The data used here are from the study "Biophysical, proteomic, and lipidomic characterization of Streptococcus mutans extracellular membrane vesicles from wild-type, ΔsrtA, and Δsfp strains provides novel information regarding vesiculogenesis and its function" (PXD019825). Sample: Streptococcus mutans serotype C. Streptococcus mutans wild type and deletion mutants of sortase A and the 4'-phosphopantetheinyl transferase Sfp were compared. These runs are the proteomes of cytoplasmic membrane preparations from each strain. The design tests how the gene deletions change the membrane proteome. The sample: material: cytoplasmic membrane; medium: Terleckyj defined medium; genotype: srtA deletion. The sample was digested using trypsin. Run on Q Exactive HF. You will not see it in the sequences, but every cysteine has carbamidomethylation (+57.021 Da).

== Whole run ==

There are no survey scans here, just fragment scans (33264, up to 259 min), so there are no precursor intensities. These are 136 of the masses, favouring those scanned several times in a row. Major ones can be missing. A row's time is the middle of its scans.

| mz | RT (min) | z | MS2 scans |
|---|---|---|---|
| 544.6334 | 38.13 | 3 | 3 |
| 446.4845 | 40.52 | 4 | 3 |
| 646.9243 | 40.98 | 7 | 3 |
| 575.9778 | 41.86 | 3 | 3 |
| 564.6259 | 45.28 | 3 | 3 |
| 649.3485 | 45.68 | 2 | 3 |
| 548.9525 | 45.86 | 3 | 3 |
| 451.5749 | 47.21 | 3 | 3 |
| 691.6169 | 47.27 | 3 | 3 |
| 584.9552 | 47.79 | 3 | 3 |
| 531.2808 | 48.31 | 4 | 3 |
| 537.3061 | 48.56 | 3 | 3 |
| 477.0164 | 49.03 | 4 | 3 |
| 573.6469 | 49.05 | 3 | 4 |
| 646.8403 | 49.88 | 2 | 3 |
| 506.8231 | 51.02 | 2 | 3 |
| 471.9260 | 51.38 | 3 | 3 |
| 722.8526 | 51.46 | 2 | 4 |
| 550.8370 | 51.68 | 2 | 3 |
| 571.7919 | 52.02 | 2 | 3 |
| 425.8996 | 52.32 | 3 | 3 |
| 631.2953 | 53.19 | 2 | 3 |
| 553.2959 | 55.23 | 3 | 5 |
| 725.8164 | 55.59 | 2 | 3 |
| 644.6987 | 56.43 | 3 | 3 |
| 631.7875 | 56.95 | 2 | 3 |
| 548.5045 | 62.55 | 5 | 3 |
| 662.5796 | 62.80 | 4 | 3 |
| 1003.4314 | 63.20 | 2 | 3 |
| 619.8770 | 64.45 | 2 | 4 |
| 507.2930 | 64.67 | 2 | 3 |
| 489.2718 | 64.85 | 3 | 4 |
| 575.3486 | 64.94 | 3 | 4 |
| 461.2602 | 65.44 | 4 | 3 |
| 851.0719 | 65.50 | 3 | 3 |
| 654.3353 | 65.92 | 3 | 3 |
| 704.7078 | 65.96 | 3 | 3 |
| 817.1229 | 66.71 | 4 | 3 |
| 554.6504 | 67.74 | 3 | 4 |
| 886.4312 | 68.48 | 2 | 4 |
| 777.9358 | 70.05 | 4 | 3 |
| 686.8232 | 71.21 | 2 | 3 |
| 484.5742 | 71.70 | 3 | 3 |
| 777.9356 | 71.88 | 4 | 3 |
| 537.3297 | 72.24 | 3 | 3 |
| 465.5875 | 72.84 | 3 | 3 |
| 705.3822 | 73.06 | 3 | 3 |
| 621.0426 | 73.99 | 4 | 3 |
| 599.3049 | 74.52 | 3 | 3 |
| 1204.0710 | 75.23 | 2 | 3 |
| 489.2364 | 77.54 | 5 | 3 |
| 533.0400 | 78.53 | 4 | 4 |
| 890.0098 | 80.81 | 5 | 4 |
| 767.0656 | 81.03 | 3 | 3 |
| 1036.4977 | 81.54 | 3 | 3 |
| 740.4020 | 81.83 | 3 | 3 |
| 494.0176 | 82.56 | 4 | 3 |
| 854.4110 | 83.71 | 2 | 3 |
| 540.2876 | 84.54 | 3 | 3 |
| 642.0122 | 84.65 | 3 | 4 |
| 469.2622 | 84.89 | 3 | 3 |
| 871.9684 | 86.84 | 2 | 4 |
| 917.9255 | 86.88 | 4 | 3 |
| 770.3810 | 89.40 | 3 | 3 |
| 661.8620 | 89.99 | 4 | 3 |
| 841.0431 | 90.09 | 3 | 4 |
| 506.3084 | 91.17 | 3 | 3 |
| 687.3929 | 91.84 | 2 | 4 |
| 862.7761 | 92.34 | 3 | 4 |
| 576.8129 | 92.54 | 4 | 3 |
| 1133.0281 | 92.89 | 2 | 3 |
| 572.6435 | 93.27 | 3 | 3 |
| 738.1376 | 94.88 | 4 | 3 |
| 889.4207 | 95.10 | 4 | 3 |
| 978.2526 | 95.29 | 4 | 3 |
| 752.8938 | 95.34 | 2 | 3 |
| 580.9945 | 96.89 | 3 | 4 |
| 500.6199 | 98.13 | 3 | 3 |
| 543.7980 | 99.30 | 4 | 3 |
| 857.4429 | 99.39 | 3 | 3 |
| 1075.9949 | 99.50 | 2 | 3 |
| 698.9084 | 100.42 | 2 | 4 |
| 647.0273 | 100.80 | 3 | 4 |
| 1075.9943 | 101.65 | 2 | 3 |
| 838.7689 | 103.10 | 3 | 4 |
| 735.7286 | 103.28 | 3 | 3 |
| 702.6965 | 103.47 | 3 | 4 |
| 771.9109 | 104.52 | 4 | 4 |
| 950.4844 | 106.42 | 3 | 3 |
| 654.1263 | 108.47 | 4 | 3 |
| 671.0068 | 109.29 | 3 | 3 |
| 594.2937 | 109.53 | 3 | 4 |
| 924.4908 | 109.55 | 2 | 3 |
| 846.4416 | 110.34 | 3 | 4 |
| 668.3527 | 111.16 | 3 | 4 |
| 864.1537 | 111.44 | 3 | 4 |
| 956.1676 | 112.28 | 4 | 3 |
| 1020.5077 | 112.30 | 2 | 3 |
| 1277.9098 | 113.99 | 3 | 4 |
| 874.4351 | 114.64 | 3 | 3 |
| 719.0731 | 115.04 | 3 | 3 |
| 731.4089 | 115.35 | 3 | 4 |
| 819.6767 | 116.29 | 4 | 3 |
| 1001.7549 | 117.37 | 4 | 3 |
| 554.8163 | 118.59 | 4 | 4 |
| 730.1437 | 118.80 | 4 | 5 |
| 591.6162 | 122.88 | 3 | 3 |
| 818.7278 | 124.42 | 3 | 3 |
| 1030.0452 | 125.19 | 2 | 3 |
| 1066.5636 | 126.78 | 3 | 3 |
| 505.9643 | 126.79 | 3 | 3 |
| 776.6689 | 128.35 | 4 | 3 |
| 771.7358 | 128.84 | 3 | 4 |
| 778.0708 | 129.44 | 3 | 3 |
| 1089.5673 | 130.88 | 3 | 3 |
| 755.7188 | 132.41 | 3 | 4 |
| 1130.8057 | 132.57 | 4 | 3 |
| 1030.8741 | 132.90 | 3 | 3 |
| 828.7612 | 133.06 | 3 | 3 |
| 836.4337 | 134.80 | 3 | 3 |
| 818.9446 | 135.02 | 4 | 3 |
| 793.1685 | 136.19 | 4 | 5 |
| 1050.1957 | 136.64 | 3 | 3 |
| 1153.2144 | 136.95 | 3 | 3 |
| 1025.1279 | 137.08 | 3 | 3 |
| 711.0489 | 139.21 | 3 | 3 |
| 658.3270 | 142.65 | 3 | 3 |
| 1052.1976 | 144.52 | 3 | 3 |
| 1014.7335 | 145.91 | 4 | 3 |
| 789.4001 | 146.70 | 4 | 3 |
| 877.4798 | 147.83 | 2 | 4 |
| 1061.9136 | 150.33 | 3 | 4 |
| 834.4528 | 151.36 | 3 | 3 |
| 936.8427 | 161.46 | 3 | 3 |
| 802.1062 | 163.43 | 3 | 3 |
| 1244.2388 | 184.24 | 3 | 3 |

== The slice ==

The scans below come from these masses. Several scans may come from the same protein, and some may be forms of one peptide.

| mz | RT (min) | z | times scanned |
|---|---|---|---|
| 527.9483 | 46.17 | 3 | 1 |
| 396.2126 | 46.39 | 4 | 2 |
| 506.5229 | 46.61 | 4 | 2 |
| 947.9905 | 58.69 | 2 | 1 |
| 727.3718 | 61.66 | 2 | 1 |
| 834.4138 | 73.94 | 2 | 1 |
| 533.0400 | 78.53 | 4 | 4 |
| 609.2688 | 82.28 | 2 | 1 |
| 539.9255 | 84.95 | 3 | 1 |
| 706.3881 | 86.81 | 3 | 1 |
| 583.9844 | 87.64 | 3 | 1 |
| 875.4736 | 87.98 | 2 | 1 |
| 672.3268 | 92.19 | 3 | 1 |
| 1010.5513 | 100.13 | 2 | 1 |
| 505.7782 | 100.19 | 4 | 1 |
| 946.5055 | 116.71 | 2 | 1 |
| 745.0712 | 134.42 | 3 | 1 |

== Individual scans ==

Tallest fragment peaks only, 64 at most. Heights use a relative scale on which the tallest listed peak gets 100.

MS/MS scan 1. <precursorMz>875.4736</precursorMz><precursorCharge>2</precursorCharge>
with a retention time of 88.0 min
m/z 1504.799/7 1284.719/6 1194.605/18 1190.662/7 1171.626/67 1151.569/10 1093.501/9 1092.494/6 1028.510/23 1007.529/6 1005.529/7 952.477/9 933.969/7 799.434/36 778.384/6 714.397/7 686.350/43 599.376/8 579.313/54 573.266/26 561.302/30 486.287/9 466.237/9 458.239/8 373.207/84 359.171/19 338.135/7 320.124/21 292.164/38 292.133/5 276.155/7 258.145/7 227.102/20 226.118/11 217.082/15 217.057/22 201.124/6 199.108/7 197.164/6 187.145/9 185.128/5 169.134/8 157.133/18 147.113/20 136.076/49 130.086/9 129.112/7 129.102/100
Best match: no reliable match

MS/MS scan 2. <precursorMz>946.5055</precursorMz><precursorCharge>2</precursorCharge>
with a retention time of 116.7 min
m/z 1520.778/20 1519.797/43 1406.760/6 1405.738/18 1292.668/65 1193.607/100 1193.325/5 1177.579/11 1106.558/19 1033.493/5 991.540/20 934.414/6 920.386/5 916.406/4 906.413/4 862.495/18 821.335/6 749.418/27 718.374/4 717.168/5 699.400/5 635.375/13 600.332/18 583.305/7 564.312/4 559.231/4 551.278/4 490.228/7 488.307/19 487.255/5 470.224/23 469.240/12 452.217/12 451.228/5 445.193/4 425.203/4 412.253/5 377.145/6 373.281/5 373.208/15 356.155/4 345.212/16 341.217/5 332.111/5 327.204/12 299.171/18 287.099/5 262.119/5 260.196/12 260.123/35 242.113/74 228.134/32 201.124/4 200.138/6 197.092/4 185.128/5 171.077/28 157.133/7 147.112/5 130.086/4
Best match: STAINLVSDEINFDILK, confident
Identified fragments:
ion	m/z
y1-NH3	130.086
y1	147.112
internal-AI-CO	157.133
b2-H2O	171.077
internal-AI	185.128
internal-IN-CO	200.138
internal-IN	228.134
b3-H2O	242.113
b3	260.123
y2	260.196
internal-NF	262.119
internal-AIN	299.171
internal-NLV	327.204
internal-SDE	332.111
internal-INL	341.217
a4	345.212
b4	373.208
y3	373.281
internal-NFD	377.145
internal-AINL	412.253
internal-SDEI	445.193
b5-H2O	469.240
b5-NH3	470.224
b5	487.255
y4	488.307
internal-INFD	490.228
b6-NH3	583.305
b6	600.332
y5	635.375
b7	699.400
y6	749.418
y7	862.495
y8	991.540
y9	1106.558
y10	1193.607
y11	1292.668
y12	1405.738
y13	1519.797

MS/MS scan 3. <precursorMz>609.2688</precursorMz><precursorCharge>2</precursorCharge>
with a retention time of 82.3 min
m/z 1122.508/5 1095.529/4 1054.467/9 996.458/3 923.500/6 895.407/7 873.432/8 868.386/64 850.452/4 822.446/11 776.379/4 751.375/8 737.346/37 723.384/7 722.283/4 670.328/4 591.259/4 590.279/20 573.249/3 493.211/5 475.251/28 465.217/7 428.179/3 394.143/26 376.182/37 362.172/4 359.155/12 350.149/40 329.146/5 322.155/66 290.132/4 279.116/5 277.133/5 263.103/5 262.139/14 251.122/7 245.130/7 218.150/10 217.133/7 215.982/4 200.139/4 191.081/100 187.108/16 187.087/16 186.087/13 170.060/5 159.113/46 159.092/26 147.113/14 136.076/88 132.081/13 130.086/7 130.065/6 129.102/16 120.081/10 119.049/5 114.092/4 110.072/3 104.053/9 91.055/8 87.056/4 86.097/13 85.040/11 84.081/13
Best match: YWMFDVNDK, confident
Identified fragments:
ion	m/z
imm(K-NH3)	84.081
imm(N)	87.056
imm(M)	104.053
imm(F)	120.081
y1-H2O	129.102
y1-NH3	130.086
imm(Y)	136.076
y1	147.113
imm(W)	159.092
internal-MF-CO	251.122
y2	262.139
internal-FD	263.103
internal-MF	279.116
a2	322.155
internal-DVN	329.146
b2	350.149
y3-NH3	359.155
internal-FDV	362.172
y3	376.182
internal-MFD	394.143
y4	475.251
internal-MFDV	493.211
y5-NH3	573.249
y5	590.279
y6	737.346
y7	868.386
y8	1054.467

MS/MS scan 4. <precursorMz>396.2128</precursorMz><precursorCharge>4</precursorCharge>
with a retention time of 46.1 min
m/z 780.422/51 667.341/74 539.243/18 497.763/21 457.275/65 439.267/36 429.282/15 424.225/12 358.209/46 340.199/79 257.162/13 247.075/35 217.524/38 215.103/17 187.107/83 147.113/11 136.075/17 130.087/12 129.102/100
Best match: KGATVMDVLKDNYK, confident
Identified fragments:
ion	m/z
y1-H2O	129.102
y1-NH3	130.087
imm(Y)	136.075
y1	147.113
internal-DV-CO	187.107
internal-DV	215.103
internal-MD	247.075
b3	257.162
b4-H2O	340.199
b4	358.209
y3	424.225
a5	429.282
b5-H2O	439.267
b5	457.275
y8^2	497.763
y4	539.243
y5	667.341
y6	780.422

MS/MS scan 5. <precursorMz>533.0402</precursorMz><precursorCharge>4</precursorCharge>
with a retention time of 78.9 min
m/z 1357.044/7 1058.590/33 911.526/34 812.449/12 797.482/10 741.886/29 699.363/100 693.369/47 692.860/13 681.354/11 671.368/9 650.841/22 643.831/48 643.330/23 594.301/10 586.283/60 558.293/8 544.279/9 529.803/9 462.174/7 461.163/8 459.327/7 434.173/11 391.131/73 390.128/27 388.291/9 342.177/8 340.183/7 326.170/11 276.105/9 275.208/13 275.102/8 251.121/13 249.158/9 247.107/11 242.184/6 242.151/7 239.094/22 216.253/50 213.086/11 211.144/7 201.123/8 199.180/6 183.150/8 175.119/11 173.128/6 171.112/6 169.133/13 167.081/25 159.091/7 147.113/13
Best match: unknown

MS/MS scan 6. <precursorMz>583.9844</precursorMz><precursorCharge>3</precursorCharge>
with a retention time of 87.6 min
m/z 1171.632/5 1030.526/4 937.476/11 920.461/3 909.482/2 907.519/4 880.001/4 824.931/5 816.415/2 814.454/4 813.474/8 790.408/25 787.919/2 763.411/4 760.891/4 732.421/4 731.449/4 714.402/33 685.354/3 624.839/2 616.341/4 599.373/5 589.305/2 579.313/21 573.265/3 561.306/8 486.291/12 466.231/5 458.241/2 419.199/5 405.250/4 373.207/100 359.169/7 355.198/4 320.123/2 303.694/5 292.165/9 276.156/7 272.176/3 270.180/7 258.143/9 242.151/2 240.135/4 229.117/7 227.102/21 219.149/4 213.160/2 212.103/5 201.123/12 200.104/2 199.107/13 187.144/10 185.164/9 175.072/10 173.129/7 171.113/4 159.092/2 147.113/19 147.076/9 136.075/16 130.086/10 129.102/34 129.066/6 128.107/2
Best match: no peptide assigned

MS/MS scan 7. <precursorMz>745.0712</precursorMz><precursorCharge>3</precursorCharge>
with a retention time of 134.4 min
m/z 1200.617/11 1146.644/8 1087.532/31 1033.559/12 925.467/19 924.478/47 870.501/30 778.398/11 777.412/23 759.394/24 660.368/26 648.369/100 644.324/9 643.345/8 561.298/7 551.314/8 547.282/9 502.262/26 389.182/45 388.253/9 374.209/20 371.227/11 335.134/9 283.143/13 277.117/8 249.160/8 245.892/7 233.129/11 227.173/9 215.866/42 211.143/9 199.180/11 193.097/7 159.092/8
Best match: LLGYNVPLYIYFEPYQLK, confident
Identified fragments:
ion	m/z
a2	199.180
internal-PL	211.143
b2	227.173
internal-FE	277.117
internal-GYN	335.134
y3-NH3	371.227
y3	388.253
internal-PYQ	389.182
internal-PYQL	502.262
y4	551.314
b5	561.298
b6-NH3	643.345
y5	648.369
b6	660.368
y6-H2O	759.394
y6	777.412
y12-H2O^2	778.398
b8	870.501
y7	924.478
b9	1033.559
y8	1087.532
b10	1146.644
y9	1200.617

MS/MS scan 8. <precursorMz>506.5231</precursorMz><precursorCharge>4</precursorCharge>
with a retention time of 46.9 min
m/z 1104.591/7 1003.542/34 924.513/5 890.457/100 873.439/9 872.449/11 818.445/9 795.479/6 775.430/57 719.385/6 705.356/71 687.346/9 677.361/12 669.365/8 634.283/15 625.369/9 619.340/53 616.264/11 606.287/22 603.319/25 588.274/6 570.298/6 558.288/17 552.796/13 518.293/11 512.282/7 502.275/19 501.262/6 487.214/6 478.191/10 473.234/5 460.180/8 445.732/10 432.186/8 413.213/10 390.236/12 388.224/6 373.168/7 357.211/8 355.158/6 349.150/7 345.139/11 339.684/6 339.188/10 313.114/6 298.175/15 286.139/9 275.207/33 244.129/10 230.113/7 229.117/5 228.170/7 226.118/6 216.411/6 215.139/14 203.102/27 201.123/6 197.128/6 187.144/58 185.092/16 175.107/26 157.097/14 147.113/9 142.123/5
Best match: VKESGGFITTIDGVTQDKK, confident
Identified fragments:
ion	m/z
y1	147.113
internal-GV	157.097
internal-TT-CO	175.107
internal-TT-H2O	185.092
internal-IT-CO	187.144
internal-IT-H2O	197.128
internal-VT	201.123
internal-TT	203.102
internal-IT	215.139
b2	228.170
internal-ID	229.117
internal-TQ	230.113
internal-DK	244.129
y2	275.207
internal-IDG	286.139
internal-TQD	345.139
internal-SGGF	349.150
b3	357.211
y3	390.236
y8^2	445.732
internal-TQDK	473.234
b5	501.262
y9^2	502.275
y4	518.293
y10^2	552.796
b6	558.288
y11^2	603.319
y5	619.340
a7	677.361
b7-H2O	687.346
b7	705.356
y7	775.430
b8	818.445
y8-H2O	872.449
y8	890.457
y9	1003.542
y10	1104.591

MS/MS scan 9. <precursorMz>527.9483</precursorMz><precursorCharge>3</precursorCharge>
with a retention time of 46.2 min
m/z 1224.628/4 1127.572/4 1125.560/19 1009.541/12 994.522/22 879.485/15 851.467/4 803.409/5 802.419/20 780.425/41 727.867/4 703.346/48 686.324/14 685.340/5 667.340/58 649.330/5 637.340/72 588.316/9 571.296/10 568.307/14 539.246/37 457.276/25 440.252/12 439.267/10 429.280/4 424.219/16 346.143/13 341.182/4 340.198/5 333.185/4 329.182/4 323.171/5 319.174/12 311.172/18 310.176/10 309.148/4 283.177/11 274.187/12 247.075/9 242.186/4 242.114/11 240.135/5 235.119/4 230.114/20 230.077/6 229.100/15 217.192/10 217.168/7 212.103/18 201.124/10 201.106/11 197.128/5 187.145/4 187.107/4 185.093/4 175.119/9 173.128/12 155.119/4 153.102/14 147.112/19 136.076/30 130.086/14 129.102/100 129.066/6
The same neutral mass as scan 4, in a different charge state and at about the same time. The peaks in common include scan 4's b5, y1, y3, y4, y5 and y6.
Best match: KGATVMDVLKDNYK, confident
Identified fragments:
ion	m/z
internal-GA	129.066
y1-H2O	129.102
y1-NH3	130.086
imm(Y)	136.076
y1	147.112
internal-TV-CO	173.128
internal-TV	201.124
internal-GAT-H2O	212.103
internal-DN	230.077
internal-GAT	230.114
b3-NH3	240.135
internal-LK	242.186
internal-MD	247.075
y2	310.176
internal-GATV	329.182
b4-H2O	340.198
b4-NH3	341.182
internal-VMD	346.143
y3	424.219
a5	429.280
b5-H2O	439.267
y7^2	440.252
b5	457.276
y4	539.246
b6-NH3	571.296
b6	588.316
y5-H2O	649.330
y5	667.340
b7-H2O	685.340
b7-NH3	686.324
b7	703.346
y6	780.425
b8	802.419
y7	879.485
y8	994.522
y9	1125.560
y10	1224.628

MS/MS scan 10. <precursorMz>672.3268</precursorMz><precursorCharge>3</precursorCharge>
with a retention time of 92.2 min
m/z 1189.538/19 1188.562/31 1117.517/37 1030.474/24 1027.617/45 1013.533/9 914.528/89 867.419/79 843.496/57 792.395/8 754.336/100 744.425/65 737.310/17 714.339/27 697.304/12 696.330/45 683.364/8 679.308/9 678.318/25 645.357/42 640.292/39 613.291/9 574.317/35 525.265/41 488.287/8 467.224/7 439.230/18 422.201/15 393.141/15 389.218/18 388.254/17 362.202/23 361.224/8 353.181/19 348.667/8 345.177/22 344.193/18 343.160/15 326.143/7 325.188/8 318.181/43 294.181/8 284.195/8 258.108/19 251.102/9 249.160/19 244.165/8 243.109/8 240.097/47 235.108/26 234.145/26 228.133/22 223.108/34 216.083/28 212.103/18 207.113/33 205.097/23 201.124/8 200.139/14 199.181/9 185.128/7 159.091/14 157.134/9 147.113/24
Best match: EQLNQTLASYLNDYQSK, confident
Identified fragments:
ion	m/z
y1	147.113
internal-LA-CO	157.134
internal-LA	185.128
internal-LN-CO	200.139
internal-SY-CO	223.108
internal-LN	228.133
y2	234.145
b2-H2O	240.097
internal-NQ	243.109
internal-SY	251.102
b2	258.108
internal-LND	343.160
y3-H2O	344.193
y3-NH3	345.177
b3-H2O	353.181
y3	362.202
internal-NDY	393.141
b4-H2O	467.224
y4	525.265
b5	613.291
y5	640.292
b6-H2O	696.330
b6	714.339
y6-NH3	737.310
y6	754.336
y7	867.419
y8	1030.474
y9	1117.517
y10	1188.562
Probable co-eluting peptide: FGIIAVVAGEGLAK (2+, m/z 672.90): b2 205.097, b3 318.181, y4 388.254, y6 574.317, y7 645.357, y8 744.425, y9 843.496, y10 914.528, y11 1027.617

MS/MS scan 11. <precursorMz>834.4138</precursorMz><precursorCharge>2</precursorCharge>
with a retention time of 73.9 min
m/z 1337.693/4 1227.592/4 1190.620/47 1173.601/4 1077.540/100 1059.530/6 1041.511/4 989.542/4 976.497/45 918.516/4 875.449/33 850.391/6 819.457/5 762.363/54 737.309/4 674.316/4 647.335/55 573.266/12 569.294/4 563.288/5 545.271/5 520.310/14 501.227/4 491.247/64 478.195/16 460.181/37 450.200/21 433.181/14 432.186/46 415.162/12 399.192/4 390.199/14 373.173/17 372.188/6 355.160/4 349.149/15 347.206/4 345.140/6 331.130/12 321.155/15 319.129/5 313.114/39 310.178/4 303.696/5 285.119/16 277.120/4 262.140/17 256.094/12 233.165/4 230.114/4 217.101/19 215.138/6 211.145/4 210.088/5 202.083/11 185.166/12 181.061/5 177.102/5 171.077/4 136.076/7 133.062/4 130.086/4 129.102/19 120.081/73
Best match: ESGGFITTIDGVTQDK, confident
Identified fragments:
ion	m/z
imm(F)	120.081
y1-H2O	129.102
y1-NH3	130.086
internal-SGG	202.083
internal-IT	215.138
internal-TQ	230.114
b3-H2O	256.094
y2	262.140
b4-H2O	313.114
b4	331.130
internal-TQD	345.140
internal-SGGF	349.149
y3-H2O	372.188
y3-NH3	373.173
y3	390.199
a5	450.200
b5-H2O	460.181
b5	478.195
y4	491.247
b6-H2O	573.266
y6	647.335
b7-H2O	674.316
y7	762.363
y8	875.449
y9	976.497
y10-H2O	1059.530
y10	1077.540
y11-NH3	1173.601
y11	1190.620
y12	1337.693

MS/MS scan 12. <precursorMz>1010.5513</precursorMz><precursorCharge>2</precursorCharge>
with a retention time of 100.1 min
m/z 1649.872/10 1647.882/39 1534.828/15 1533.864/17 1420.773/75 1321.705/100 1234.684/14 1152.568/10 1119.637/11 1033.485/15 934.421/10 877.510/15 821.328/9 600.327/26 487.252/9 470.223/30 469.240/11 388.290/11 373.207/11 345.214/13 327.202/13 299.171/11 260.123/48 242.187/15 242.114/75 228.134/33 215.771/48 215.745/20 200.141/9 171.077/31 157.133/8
Relative to scan 2, this peptide measures about 128.09 Da heavier. The peaks in common include scan 2's b3, b4, b5 and b6. Moved by the same mass: that scan's y2 to 388.290 (y3 here), y6 to 877.510 (y7 here), y8 to 1119.637 (y9 here), y10 to 1321.705 (y11 here), y11 to 1420.773 (y12 here).
Best match: STAINLVSDEINFDILKK, confident
Identified fragments:
ion	m/z
b2-H2O	171.077
internal-IN-CO	200.141
internal-IN	228.134
b3-H2O	242.114
internal-LK	242.187
b3	260.123
internal-AIN	299.171
internal-NLV	327.202
a4	345.214
b4	373.207
y3	388.290
b5-H2O	469.240
b5-NH3	470.223
b5	487.252
b6	600.327
y7	877.510
y9	1119.637
y10	1234.684
y11	1321.705
y12	1420.773
y13	1533.864
y14	1647.882

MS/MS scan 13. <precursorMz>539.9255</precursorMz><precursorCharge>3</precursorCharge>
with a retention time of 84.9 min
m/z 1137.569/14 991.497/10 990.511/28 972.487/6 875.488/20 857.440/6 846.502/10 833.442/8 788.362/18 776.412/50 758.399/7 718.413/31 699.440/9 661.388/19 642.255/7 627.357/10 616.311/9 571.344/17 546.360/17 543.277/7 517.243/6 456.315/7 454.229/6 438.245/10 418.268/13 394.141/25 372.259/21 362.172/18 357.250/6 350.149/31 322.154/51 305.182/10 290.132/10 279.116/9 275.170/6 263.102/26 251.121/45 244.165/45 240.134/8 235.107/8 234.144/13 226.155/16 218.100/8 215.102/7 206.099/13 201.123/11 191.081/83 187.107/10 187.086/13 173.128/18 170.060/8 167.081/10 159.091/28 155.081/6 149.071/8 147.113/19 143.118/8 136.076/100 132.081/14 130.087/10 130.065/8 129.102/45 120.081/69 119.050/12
Relative to scan 3, this peptide measures about 400.23 Da heavier. Recurring here: that scan's b2 and y1. Moved by the same mass: scan 3's y3 to 776.412 (y7 here), y4 to 875.488 (y8 here), y5 to 990.511 (y9 here), y6 to 1137.569 (y10 here).
Best match: YWMFDVN(+0.98)DKLASK, confident
Identified fragments:
ion	m/z
imm(F)	120.081
y1-H2O	129.102
y1-NH3	130.087
imm(Y)	136.076
y1	147.113
imm(W)	159.091
internal-DV-CO	187.107
y4-NH3^2	201.123
internal-DV	215.102
y2	234.144
internal-FD-CO	235.107
internal-MF-CO	251.121
internal-FD	263.102
internal-MF	279.116
y3	305.182
a2	322.154
b2	350.149
internal-FDV	362.172
internal-MFD	394.141
y4	418.268
y8^2	438.245
y5	546.360
y6	661.388
y7-H2O	758.399
y7	776.412
y8	875.488
y9	990.511
y10	1137.569

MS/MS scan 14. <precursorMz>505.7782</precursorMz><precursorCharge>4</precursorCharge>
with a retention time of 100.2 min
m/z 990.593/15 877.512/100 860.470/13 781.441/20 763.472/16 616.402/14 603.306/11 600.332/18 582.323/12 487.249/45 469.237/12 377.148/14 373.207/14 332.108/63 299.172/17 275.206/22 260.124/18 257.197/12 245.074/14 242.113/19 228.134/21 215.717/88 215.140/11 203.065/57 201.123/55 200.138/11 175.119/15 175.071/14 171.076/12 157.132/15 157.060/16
Same neutral mass as scan 12, at another charge and at about the same time. Shared peaks include that scan's b3, b4, b5, b6 and y7.
Best match: STAINLVSDEINFDILKK, confident
Identified fragments:
ion	m/z
b2-H2O	171.076
internal-SD-CO	175.071
internal-IN-CO	200.138
internal-SD	203.065
internal-IN	228.134
b3-H2O	242.113
internal-DE	245.074
y2-H2O	257.197
b3	260.124
y2	275.206
internal-AIN	299.172
internal-SDE	332.108
b4	373.207
internal-NFD	377.148
b5-H2O	469.237
b5	487.249
b6-H2O	582.323
b6	600.332
y5	616.402
y6	763.472
y7	877.512
y8	990.593

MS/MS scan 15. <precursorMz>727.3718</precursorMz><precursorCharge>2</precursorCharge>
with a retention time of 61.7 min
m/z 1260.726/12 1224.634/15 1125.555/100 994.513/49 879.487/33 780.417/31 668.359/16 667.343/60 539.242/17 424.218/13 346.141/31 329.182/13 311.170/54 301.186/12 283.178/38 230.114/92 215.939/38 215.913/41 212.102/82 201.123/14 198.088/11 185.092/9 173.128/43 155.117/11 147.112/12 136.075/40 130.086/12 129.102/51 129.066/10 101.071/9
Against scan 4, this peptide measures about 128.09 Da lighter. Shared peaks include scan 4's y1, y3, y4, y5 and y6. Moved by the same mass: that scan's b3 to 129.066 (b2 here), b4 to 230.114 (b3 here), b5 to 329.182 (b4 here).
Best match: GATVMDVLKDNYK, confident
Identified fragments:
ion	m/z
a2	101.071
b2	129.066
y1-H2O	129.102
y1-NH3	130.086
imm(Y)	136.075
y1	147.112
internal-TV-CO	173.128
internal-TV	201.123
b3-H2O	212.102
b3	230.114
a4	301.186
b4-H2O	311.170
b4	329.182
internal-VMD	346.141
y3	424.218
y4	539.242
y5	667.343
y6	780.417
y7	879.487
y8	994.513
y9	1125.555
y10	1224.634

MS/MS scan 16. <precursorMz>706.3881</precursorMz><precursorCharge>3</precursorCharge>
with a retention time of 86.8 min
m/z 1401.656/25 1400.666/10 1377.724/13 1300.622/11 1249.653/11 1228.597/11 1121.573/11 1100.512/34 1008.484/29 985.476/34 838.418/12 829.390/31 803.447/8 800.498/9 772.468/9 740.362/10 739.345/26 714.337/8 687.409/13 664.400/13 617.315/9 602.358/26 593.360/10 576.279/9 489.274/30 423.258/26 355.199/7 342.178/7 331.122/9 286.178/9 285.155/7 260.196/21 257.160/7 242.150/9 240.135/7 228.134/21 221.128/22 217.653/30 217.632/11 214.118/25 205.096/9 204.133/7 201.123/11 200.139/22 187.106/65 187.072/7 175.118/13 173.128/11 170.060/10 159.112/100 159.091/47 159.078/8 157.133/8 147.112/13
Best match: SVVNINLQKIDNDAGIYLK, confident
Identified fragments:
ion	m/z
y1	147.112
a2	159.112
b2	187.106
internal-AGI	242.150
y2	260.196
b3	286.178
internal-NIN	342.178
y3	423.258
y5	593.360
y6	664.400
y9	1008.484
y10	1121.573
y11	1249.653
y12	1377.724

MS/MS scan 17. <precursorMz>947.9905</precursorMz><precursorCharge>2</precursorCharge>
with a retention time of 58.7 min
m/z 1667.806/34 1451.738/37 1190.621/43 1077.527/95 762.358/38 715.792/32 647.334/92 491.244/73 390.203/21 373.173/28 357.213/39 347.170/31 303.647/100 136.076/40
Against scan 8, this peptide measures about 128.10 Da lighter. The peaks in common include that scan's b3. Shifted by that mass: that scan's y4 to 390.203 (y3 here), y5 to 491.244 (y4 here), y7 to 647.334 (y6 here), y8 to 762.358 (y7 here).
Best match: VKESGGFITTIDGVTQDK, confident
Identified fragments:
ion	m/z
b3	357.213
y3-NH3	373.173
y3	390.203
y4	491.244
y6	647.334
y7	762.358
y10	1077.527
y11	1190.621
y14	1451.738
y16	1667.806

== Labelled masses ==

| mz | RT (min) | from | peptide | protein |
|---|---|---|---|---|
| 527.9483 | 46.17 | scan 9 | KGATVMDVLKDNYK | DUF4430 domain-containing protein (A0AAX1K5N0) |
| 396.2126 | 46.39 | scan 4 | KGATVMDVLKDNYK | DUF4430 domain-containing protein (A0AAX1K5N0) |
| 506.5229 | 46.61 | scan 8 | VKESGGFITTIDGVTQDKK | DUF4430 domain-containing protein (A0AAX1K5N0) |
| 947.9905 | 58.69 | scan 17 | VKESGGFITTIDGVTQDK | DUF4430 domain-containing protein (A0AAX1K5N0) |
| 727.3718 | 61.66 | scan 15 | GATVMDVLKDNYK | DUF4430 domain-containing protein (A0AAX1K5N0) |
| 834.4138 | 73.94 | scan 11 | ESGGFITTIDGVTQDK | DUF4430 domain-containing protein (A0AAX1K5N0) |
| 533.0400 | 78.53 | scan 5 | no label | - |
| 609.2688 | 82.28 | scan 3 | YWMFDVNDK | DUF4430 domain-containing protein (A0AAX1K5N0) |
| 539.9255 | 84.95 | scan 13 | YWMFDVN(+0.98)DKLASK | DUF4430 domain-containing protein (A0AAX1K5N0) |
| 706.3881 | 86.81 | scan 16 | SVVNINLQKIDNDAGIYLK | YpmS family protein (A0AAX1K0F2) |
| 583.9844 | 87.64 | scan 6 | no label | - |
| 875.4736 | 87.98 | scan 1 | no label | - |
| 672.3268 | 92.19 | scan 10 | EQLNQTLASYLNDYQSK | YpmS family protein (A0AAX1K0F2) |
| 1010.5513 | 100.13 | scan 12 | STAINLVSDEINFDILKK | YpmS family protein (A0AAX1K0F2) |
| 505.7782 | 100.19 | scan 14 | STAINLVSDEINFDILKK | YpmS family protein (A0AAX1K0F2) |
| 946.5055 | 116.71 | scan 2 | STAINLVSDEINFDILK | YpmS family protein (A0AAX1K0F2) |
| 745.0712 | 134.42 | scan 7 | LLGYNVPLYIYFEPYQLK | YpmS family protein (A0AAX1K0F2) |

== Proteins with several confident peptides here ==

- Scans 2, 7, 10, 12, 14 and 16: 5 peptides of YpmS family protein (IGS65_005025, A0AAX1K0F2). These scans cover residues 63-79, 100-117 and 161-197 of its 199 residues.
- Scans 3, 4, 8, 9, 11, 13, 15 and 17: 7 peptides of DUF4430 domain-containing protein (IGS65_004505, A0AAX1K5N0). These scans cover residues 57-89 and 93-105 of its 129 residues.